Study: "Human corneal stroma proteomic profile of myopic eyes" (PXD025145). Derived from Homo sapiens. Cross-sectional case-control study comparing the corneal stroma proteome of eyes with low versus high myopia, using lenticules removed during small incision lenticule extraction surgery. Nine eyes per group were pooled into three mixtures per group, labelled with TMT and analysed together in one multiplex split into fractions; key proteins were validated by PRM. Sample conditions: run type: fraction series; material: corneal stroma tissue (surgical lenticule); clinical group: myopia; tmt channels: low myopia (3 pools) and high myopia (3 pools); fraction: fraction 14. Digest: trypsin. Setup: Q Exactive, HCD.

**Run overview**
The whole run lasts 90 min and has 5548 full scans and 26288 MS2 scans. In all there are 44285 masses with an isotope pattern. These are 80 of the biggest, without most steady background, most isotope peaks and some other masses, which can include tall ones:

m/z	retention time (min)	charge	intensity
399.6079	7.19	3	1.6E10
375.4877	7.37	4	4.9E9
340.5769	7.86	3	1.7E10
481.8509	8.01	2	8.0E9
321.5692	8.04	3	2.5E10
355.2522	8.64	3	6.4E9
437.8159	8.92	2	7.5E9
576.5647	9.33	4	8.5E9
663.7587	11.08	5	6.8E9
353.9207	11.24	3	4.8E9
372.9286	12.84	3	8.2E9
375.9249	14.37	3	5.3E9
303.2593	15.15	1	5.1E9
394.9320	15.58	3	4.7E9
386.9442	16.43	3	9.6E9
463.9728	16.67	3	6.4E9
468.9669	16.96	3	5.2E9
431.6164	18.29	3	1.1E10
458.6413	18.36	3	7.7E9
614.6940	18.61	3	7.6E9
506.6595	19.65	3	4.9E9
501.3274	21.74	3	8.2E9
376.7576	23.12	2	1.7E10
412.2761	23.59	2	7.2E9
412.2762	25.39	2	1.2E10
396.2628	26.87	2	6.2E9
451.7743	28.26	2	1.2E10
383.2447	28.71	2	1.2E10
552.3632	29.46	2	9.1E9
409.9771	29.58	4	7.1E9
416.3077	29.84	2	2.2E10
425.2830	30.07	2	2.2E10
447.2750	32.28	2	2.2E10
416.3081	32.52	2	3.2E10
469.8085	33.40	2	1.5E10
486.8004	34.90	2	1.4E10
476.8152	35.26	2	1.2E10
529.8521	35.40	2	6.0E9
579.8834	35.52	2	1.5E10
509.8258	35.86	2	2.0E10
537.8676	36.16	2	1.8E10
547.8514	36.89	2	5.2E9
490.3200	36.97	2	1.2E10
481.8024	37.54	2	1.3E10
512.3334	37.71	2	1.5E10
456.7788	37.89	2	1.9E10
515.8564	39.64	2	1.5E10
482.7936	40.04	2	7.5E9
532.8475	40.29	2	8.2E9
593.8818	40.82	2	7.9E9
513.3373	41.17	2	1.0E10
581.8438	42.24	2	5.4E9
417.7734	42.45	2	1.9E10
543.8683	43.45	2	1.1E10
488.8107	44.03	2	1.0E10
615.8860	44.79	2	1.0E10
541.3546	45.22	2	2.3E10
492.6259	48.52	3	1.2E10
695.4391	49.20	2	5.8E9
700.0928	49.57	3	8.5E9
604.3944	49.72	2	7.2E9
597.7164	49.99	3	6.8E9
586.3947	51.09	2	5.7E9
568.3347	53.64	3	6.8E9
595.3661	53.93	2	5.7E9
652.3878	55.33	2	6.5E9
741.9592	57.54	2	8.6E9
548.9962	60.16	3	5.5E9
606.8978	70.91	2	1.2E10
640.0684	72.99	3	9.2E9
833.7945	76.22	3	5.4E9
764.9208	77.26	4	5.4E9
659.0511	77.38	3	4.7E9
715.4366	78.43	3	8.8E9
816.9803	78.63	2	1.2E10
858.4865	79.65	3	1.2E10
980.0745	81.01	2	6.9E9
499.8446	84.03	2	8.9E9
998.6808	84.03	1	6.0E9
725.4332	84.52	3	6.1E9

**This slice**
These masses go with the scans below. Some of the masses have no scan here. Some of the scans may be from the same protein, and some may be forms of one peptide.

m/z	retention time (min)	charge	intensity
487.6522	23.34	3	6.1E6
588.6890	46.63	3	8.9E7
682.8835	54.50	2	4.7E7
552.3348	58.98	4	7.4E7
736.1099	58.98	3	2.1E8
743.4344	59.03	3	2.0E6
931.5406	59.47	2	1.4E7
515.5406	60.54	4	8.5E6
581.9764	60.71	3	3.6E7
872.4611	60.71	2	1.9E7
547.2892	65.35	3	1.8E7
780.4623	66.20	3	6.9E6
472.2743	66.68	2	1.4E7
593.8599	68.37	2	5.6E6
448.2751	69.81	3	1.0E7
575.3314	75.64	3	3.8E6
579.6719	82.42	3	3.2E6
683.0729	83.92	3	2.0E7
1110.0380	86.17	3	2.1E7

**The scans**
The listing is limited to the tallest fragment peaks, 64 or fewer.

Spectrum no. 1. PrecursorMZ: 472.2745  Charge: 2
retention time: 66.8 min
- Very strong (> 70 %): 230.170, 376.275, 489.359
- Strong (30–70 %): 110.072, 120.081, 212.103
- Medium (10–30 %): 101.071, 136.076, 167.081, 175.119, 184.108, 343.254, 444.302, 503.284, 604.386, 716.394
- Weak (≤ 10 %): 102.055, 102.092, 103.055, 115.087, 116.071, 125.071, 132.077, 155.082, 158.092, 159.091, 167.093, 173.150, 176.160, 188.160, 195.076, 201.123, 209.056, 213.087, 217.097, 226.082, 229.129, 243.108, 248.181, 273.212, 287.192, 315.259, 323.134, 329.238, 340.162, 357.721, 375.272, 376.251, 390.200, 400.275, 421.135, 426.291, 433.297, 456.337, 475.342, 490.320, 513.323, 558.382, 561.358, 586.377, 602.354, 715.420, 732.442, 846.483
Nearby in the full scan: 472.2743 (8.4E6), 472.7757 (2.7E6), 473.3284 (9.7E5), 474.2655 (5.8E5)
Ranked matches: {"GANPDLK(+229.16)": 0.90}
Protein: Cyclin-dependent kinase 4 inhibitor C (CDKN2C, P42773)
Peak assignments: 376.28 [y1]; 230.17 [tag ion]; 489.36 [y2]; 604.39 [y3]; 101.07 [a2]; 226.08 [b3-NH3]; 243.11 [b3]; 340.16 [b4]; 323.13 [b4-NH3]; 586.38 [y3-H2O]

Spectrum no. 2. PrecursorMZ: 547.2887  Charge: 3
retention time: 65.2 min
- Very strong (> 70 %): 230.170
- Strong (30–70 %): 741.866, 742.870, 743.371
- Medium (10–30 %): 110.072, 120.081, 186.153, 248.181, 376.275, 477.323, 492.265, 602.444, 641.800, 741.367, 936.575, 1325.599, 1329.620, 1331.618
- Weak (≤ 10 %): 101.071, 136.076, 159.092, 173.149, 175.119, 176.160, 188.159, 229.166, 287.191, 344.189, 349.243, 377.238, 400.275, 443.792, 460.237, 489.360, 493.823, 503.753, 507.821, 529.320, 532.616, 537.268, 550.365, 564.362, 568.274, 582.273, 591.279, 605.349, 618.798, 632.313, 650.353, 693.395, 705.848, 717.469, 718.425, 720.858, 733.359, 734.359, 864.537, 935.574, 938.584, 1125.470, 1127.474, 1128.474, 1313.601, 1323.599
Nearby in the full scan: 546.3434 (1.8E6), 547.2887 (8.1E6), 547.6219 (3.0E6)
Ranked matches: {"(+229.16)-FC(+57.02)LFQSETK(+229.16) plus a sodium ion in place of a proton (+21.982 Da), site not determined": 0.40}
Protein: Lactotransferrin (LTF, P02788), if the peptide is right
Peak assignments: 230.17 [tag ion]; 376.28 [y1]; 120.08 [F immonium]; 477.32 [y2]; 377.24 [b1]; 537.27 [b2]; 349.24 [a1]; 650.35 [b3]; 632.31 [y8++]; 101.07 [Q immonium]

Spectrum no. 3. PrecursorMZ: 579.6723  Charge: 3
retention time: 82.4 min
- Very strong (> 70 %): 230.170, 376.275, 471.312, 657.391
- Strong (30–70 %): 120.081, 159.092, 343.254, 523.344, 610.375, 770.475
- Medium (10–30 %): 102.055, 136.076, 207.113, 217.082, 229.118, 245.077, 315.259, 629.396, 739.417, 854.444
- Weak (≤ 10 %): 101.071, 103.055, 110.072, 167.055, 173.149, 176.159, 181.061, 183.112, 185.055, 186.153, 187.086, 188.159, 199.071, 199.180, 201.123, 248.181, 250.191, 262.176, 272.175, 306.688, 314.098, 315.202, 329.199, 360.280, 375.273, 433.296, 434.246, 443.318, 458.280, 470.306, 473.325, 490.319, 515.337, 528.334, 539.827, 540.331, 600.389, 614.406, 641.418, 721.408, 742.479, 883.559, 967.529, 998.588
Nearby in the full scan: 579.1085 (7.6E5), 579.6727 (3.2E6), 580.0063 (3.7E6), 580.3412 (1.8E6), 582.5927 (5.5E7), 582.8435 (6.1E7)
Ranked matches: {"(+229.16)-LQWLLDESFK(+229.16)": 0.99}
Protein: Endoplasmic reticulum aminopeptidase 1 (ERAP1, Q9NZ08)
Peak assignments: 471.31 [b2]; 230.17 [tag ion]; 376.28 [y1]; 657.39 [b3]; 120.08 [F immonium]; 159.09 [W immonium]; 523.34 [y2]; 343.25 [b1]; 610.38 [y3]; 770.48 [b4]; 629.40 [a3]; 315.26 [a1]; 245.08 [internal-DE]; 854.44 [y5]; 102.06 [E immonium]; 217.08 [internal-ES]; 739.42 [y4]; 229.12 [internal-LD]; 443.32 [a2]; 199.07 [internal-ES-H2O]; 998.59 [b6]; 742.48 [a4]; 721.41 [y4-H2O]; 201.12 [internal-LD-CO]; 967.53 [y6]; 883.56 [b5]; 101.07 [Q immonium]; 262.18 [y2++]

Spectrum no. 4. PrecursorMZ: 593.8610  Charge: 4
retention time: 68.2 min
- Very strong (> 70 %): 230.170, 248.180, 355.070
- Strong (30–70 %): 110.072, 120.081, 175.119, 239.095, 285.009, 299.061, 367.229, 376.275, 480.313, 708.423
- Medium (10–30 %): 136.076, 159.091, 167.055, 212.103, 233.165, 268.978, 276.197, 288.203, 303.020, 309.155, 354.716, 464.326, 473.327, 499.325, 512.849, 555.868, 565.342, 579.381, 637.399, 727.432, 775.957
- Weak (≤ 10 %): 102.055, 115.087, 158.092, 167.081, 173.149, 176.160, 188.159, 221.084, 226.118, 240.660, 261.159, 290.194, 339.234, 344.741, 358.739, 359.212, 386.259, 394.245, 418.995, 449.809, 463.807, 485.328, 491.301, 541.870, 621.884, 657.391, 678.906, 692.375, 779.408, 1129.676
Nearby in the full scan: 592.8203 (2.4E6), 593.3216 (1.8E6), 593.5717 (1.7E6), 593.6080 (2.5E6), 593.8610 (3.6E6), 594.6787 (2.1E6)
Ranked matches: {"(+229.16)-EK(+229.16)PLALYVFSHNHK(+229.16) picked at isotope +2": 0.85}
Protein: Aldehyde dehydrogenase family 3 member A2 (ALDH3A2, P51648)
Peak assignments: 230.17 [tag ion]; 120.08 [F immonium]; 376.28 [y1]; 110.07 [H immonium]; 499.33 [b5++]; 555.87 [b6++]; 637.40 [b7++]; 136.08 [Y immonium]; 102.06 [E immonium]; 463.81 [b4++]; 359.21 [b1]; 358.74 [b2++]

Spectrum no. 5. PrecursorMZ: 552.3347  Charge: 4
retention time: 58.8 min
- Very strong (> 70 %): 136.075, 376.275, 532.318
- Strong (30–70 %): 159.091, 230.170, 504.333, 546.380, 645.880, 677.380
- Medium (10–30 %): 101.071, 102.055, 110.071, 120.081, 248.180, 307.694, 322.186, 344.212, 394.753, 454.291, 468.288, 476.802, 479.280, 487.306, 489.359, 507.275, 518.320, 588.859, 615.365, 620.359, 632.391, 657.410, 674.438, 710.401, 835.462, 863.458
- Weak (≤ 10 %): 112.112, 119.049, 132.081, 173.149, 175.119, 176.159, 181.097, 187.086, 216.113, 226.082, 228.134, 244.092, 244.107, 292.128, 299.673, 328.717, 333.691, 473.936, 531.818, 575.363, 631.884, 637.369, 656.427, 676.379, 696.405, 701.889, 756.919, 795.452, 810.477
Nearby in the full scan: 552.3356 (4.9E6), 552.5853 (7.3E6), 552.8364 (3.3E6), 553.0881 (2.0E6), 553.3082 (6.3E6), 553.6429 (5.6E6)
Ranked matches: {"(+229.16)-K(+229.16)GGSFQLNELQGLK(+229.16)": 0.99}
Protein: Lactotransferrin (LTF, P02788)
Peak assignments: 376.28 [y1]; 532.32 [b6++]; 230.17 [tag ion]; 546.38 [y3]; 645.88 [b8++]; 120.08 [F immonium]; 588.86 [b7++]; 468.29 [b5++]; 101.07 [Q immonium]; 710.40 [b9++]; 674.44 [y4]; 394.75 [b4++]; 657.41 [y4-NH3]; 102.06 [E immonium]; 489.36 [y2]; 637.37 [b8-NH3++]; 292.13 [internal-GSF]; 656.43 [y4-H2O]; 701.89 [b9-NH3++]

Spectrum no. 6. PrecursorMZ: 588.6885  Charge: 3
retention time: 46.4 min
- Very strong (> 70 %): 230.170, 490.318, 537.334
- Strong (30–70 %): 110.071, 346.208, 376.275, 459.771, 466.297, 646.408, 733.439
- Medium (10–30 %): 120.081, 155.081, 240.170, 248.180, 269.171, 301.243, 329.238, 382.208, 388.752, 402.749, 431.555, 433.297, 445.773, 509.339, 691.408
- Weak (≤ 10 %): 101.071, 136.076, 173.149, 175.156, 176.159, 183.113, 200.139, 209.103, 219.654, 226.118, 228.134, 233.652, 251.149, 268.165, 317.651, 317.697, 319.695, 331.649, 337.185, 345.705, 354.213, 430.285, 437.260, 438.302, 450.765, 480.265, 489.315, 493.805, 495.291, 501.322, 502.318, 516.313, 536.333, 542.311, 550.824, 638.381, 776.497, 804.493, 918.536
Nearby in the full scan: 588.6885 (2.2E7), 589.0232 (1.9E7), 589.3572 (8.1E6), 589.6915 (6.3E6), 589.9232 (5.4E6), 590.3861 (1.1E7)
Ranked matches: {"(+229.16)-VHAPGLNLSGVGGK(+229.16)": 0.99}
Protein: Neuroblast differentiation-associated protein AHNAK (AHNAK, Q09666)
Peak assignments: 490.32 [y3]; 230.17 [tag ion]; 537.33 [b3]; 346.21 [b5++]; 110.07 [H immonium]; 459.77 [b7++]; 466.30 [b2]; 733.44 [y6]; 646.41 [y5]; 376.28 [y1]; 329.24 [b1]; 382.21 [internal-PGLN]; 433.30 [y2]; 402.75 [b6++]; 155.08 [internal-PG]; 269.17 [b3++]; 691.41 [b5]; 301.24 [a1]; 509.34 [a3]; 516.31 [b8++]; 200.14 [internal-LN-CO]; 268.17 [internal-PGL]; 233.65 [b2++]; 438.30 [a2]; 804.49 [b6]; 918.54 [b7]; 228.13 [internal-LN]; 550.82 [b9-H2O++]; 317.70 [b4++]; 495.29 [internal-PGLNL]; 776.50 [a6]; 226.12 [internal-APG]; 450.77 [b7-H2O++]; 209.10 [internal-HA]

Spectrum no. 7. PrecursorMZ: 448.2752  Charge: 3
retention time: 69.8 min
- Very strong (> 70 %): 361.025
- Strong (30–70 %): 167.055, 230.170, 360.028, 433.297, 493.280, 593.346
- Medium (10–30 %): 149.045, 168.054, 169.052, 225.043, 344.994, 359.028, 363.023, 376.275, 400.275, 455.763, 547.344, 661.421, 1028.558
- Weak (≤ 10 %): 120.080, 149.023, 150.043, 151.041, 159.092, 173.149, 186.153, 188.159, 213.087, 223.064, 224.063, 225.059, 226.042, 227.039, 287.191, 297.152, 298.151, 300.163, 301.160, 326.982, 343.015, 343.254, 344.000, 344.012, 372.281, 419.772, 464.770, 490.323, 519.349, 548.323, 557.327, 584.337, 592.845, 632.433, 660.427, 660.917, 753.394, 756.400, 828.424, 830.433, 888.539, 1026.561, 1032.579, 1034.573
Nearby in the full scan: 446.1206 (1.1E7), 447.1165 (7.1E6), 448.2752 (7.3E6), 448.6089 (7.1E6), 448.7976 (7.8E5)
Ranked matches: {"(+229.16)-GLFIIDGK(+229.16) plus a sodium ion in place of a proton (+21.982 Da), site not determined": 0.40}
Protein: Peroxiredoxin-2 (PRDX2, P32119), if the peptide is right
Peak assignments: 230.17 [tag ion]; 433.30 [y2]; 547.34 [b3]; 400.28 [b2]; 376.28 [y1]; 120.08 [F immonium]; 287.19 [b1]; 660.43 [b4]; 372.28 [a2]; 519.35 [a3]; 632.43 [a4]

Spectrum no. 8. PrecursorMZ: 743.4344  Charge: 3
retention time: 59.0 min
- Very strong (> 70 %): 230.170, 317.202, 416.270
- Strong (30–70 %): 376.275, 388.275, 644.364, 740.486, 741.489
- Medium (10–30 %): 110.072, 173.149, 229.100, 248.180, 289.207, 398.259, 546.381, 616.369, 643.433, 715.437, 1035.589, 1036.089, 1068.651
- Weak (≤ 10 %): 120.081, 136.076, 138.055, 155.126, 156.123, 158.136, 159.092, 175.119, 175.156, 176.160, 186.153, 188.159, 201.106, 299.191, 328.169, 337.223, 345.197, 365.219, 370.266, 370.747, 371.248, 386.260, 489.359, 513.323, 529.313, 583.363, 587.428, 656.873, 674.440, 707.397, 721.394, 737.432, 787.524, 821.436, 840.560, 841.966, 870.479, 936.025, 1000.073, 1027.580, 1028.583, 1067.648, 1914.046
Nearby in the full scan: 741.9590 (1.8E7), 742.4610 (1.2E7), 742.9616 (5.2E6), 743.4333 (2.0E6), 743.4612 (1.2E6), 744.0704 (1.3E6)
Ranked matches: {"(+229.16)-K(+229.16)GGSFQLNELQGLK(+229.16) plus a sodium ion in place of a proton (+21.982 Da), site not determined": 0.40}
Protein: Lactotransferrin (LTF, P02788), if the peptide is right
Peak assignments: 230.17 [tag ion]; 376.28 [y1]; 546.38 [y3]; 120.08 [F immonium]; 489.36 [y2]; 721.39 [b9++]; 787.52 [y5]; 821.44 [y13++]; 841.97 [b11++]; 737.43 [parent-H2O+++]; 587.43 [b1]; 674.44 [y4]; 870.48 [b12++]

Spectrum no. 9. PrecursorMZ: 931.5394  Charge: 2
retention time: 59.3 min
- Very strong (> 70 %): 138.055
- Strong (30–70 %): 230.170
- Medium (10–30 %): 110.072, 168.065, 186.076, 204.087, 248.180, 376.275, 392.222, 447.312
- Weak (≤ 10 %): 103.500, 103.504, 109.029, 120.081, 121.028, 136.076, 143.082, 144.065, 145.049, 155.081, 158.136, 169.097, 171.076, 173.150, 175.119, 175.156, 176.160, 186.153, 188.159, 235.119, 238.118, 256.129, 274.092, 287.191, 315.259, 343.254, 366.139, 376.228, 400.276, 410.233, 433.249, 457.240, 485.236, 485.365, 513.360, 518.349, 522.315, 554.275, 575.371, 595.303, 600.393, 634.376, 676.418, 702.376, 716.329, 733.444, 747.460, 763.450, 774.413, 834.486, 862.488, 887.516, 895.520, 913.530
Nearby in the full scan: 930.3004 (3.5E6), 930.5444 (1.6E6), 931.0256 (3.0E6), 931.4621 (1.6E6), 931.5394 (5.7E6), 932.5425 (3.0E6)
Ranked matches: no peptide assigned

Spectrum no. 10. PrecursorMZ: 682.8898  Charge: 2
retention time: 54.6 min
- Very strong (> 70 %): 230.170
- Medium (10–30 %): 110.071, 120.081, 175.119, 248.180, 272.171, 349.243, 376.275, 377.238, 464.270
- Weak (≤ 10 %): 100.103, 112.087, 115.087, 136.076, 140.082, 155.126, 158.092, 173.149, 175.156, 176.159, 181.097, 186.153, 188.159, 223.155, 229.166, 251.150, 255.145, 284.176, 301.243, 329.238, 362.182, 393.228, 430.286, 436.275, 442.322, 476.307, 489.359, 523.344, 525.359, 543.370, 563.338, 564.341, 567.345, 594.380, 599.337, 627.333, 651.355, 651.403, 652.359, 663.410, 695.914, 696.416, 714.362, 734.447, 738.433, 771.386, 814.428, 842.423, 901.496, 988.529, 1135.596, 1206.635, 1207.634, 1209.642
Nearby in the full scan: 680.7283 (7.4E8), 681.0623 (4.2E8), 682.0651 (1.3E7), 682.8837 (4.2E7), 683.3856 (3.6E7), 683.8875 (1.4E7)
Ranked matches: {"(+229.16)-FSYSGAFK(+229.16)": 0.90}
Protein: Lactotransferrin (LTF, P02788)
Peak assignments: 230.17 [tag ion]; 376.28 [y1]; 377.24 [b1]; 120.08 [F immonium]; 464.27 [b2]; 349.24 [a1]; 523.34 [y2]; 738.43 [y5]; 842.42 [b6]; 771.39 [b5]; 651.40 [y4]; 988.53 [y7]; 627.33 [b3]; 599.34 [a3]; 436.28 [a2]; 714.36 [b4]; 136.08 [Y immonium]; 901.50 [y6]; 814.43 [a6]; 594.38 [y3]

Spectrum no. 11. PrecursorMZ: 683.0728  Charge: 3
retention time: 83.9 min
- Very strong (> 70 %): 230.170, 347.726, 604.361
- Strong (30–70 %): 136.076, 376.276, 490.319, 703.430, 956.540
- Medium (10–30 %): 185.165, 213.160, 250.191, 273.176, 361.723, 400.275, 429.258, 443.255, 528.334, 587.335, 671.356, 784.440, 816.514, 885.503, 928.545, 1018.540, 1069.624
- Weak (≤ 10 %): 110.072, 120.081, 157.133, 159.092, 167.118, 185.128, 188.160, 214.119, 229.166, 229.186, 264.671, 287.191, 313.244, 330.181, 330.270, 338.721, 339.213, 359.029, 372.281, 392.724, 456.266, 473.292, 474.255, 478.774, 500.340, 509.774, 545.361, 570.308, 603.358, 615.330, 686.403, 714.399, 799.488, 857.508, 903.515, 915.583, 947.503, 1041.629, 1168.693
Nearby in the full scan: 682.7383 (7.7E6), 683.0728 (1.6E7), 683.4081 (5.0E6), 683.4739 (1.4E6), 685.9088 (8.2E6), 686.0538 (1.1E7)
Ranked matches: no reliable match

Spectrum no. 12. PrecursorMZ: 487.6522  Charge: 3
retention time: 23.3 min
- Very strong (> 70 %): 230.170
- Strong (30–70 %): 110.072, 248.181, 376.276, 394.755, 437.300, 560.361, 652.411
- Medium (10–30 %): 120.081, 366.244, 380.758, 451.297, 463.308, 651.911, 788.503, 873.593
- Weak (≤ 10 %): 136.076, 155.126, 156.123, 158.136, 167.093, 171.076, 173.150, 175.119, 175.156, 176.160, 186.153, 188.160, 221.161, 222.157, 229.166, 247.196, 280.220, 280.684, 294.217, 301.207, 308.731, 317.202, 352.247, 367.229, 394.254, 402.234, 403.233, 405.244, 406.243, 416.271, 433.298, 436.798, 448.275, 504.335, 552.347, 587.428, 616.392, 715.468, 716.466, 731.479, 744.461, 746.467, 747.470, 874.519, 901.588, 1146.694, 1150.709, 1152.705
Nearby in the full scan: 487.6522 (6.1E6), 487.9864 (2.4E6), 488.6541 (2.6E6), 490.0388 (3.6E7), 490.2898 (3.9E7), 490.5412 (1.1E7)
Ranked matches: {"(+229.16)-K(+229.16)GSGLPSK(+229.16)": 0.99}
Protein: Matrix-remodeling-associated protein 5 (MXRA5, Q9NR99)
Peak assignments: 230.17 [tag ion]; 560.36 [y3]; 376.28 [y1]; 394.76 [b4++]; 463.31 [y2]; 451.30 [b5++]; 366.24 [b3++]; 873.59 [a5]; 788.50 [b4]; 901.59 [b5]; 280.68 [y3++]; 874.52 [y7]; 587.43 [b1]; 294.22 [b1++]; 731.48 [b3]

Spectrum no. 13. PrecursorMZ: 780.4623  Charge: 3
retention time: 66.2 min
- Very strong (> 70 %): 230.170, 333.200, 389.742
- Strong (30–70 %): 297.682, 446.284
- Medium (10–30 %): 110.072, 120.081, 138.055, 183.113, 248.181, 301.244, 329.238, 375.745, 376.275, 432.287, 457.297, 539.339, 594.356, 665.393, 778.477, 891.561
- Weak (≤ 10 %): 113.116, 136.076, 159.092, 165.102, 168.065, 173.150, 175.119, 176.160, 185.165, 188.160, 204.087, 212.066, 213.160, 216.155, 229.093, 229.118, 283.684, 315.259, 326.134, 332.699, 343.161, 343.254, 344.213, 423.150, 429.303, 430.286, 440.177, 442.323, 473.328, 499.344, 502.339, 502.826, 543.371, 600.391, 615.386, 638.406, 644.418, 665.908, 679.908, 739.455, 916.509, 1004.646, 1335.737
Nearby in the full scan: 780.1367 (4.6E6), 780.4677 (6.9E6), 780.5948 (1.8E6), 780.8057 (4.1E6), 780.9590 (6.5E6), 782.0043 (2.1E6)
Ranked matches: {"(+229.16)-VIGFK(+229.16)PEEIQTVYK(+229.16) picked at isotope +1": 0.75, "(+229.16)-VIGFK(+229.16)PEEIQ(+0.98)TVYK(+229.16)": 0.15}
Protein: Unconventional myosin-Id (MYO1D, O94832)
Peak assignments (best match): 230.17 [tag ion]; 376.28 [y1]; 120.08 [F immonium]; 329.24 [b1]; 301.24 [a1]; 539.34 [y2]; 136.08 [Y immonium]; 679.91 [b8++]; 502.34 [b5++]; 442.32 [b2]; 739.46 [y4]; 638.41 [y3]; 1335.74 [y9]; 499.34 [b3]; 615.39 [b7++]

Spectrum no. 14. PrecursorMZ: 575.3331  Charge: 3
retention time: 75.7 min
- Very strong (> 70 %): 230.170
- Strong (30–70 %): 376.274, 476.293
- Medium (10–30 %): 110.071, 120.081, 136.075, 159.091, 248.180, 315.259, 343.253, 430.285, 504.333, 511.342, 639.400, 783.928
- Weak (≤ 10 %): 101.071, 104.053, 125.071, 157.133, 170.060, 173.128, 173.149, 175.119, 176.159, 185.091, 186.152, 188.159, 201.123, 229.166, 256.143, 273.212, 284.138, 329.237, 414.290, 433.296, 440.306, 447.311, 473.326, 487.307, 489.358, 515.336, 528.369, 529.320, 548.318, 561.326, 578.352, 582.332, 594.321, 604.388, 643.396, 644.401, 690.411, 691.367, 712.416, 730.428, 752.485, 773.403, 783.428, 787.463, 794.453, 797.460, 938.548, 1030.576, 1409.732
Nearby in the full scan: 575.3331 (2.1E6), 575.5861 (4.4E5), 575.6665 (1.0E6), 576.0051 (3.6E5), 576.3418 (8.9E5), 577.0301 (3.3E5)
Ranked matches: no reliable match

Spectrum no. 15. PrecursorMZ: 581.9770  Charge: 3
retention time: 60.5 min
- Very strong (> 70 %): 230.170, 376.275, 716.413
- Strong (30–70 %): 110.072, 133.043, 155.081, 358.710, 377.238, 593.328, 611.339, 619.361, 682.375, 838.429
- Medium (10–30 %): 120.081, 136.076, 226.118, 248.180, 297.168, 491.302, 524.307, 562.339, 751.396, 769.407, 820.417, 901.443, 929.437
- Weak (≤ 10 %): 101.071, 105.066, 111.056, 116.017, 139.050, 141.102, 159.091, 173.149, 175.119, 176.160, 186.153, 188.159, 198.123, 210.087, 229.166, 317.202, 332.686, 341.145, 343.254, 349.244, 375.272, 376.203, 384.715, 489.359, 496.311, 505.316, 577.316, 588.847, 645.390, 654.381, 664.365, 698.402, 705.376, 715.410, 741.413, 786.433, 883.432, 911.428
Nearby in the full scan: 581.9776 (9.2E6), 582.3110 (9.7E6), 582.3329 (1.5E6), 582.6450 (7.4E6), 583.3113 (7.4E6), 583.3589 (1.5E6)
Ranked matches: {"(+229.16)-FFSASC(+57.02)VPGADK(+229.16)": 0.99}
Protein: Lactotransferrin (LTF, P02788)
Peak assignments: 376.28 [y1]; 230.17 [tag ion]; 716.41 [y5]; 619.36 [y4]; 611.34 [b3]; 358.71 [y5++]; 155.08 [internal-PG]; 593.33 [b3-H2O]; 377.24 [b1]; 682.38 [b4]; 133.04 [C(cam) immonium]; 120.08 [F immonium]; 491.30 [y2]; 524.31 [b2]; 769.41 [b5]; 751.40 [b5-H2O]; 562.34 [y3]; 901.44 [a6]; 929.44 [b6]; 226.12 [internal-PGA]; 349.24 [a1]; 341.15 [internal-PGAD]; 911.43 [b6-H2O]; 664.37 [b4-H2O]; 654.38 [a4]; 741.41 [a5]; 496.31 [a2]; 698.40 [y5-H2O]

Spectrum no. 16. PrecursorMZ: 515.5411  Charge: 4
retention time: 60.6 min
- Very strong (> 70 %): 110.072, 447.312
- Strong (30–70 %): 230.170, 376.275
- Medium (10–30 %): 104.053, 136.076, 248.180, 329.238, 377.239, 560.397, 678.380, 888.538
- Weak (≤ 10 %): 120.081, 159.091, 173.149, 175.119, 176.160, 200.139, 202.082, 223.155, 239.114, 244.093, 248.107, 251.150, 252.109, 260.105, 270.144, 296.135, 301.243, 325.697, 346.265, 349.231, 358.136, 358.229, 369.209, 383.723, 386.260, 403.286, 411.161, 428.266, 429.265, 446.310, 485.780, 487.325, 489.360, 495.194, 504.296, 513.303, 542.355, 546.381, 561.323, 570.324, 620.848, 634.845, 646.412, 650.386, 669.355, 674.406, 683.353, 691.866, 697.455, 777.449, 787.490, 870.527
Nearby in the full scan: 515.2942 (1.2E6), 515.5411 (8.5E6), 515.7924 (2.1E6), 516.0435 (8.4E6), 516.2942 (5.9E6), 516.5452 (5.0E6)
Ranked matches: {"(+229.16)-FPSLLTHNENMVAK(+229.16)": 0.99}
Protein: Large ribosomal subunit protein uL1 (RPL10A, P62906)
Peak assignments: 447.31 [y2]; 110.07 [H immonium]; 230.17 [tag ion]; 376.28 [y1]; 104.05 [M immonium]; 888.54 [b6]; 377.24 [b1]; 674.41 [b4]; 634.85 [b9++]; 691.87 [b10++]; 570.32 [b8++]; 787.49 [b5]; 120.08 [F immonium]; 546.38 [y3]; 561.32 [b3]; 239.11 [internal-TH]; 252.11 [internal-HN]; 513.30 [b7++]; 870.53 [b6-H2O]; 683.35 [b10-NH3++]; 646.41 [a4]; 495.19 [internal-HNEN]; 358.14 [internal-NEN]; 504.30 [b7-H2O++]; 244.09 [internal-NE]
Likely co-fragmented peptide: (+229.16)-VWYVSNIDGTHIAK(+229.16), 4+, precursor 516.04. Ions: 560.40 [y3]; 678.38 [b3]; 697.46 [y4]; 777.45 [b4]

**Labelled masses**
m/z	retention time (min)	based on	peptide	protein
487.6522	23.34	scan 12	(+229.16)-K(+229.16)GSGLPSK(+229.16)	MXRA5
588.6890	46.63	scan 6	(+229.16)-VHAPGLNLSGVGGK(+229.16)	AHNAK
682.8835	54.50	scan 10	(+229.16)-FSYSGAFK(+229.16)	LTF
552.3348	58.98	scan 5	(+229.16)-K(+229.16)GGSFQLNELQGLK(+229.16)	LTF
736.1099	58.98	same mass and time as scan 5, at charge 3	(+229.16)-K(+229.16)GGSFQLNELQGLK(+229.16)	LTF
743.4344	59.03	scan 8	(+229.16)-K(+229.16)GGSFQLNELQGLK(+229.16) with a sodium ion in place of a proton (+21.982 Da) (unlocalised) (only a guess)	LTF, if the peptide is right
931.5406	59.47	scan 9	unknown	-
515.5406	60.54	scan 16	(+229.16)-FPSLLTHNENMVAK(+229.16)	RPL10A
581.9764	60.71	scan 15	(+229.16)-FFSASC(+57.02)VPGADK(+229.16)	LTF
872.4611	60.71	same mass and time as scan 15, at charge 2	(+229.16)-FFSASC(+57.02)VPGADK(+229.16)	LTF
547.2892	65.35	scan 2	(+229.16)-FC(+57.02)LFQSETK(+229.16) with a sodium ion in place of a proton (+21.982 Da) (unlocalised) (only a guess)	LTF, if the peptide is right
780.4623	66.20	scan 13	(+229.16)-VIGFK(+229.16)PEEIQTVYK(+229.16) picked at isotope +1 (uncertain)	MYO1D
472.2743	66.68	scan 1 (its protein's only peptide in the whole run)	GANPDLK(+229.16)	CDKN2C (rests on one peptide)
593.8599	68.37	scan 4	(+229.16)-EK(+229.16)PLALYVFSHNHK(+229.16) picked at isotope +2	ALDH3A2
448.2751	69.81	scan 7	(+229.16)-GLFIIDGK(+229.16) plus a sodium ion in place of a proton (+21.982 Da), site not determined (only a guess)	PRDX2, if the peptide is right
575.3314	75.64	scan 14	unknown	-
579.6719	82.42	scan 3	(+229.16)-LQWLLDESFK(+229.16)	ERAP1
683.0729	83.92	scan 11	unknown	-
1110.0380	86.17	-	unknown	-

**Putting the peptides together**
- Scans 5, 10 and 15: 3 peptides of Lactotransferrin (LTF, P02788). These scans cover residues 119-132, 171-182 and 209-216 of its 710 residues. Scans 2 and 8 may belong here too.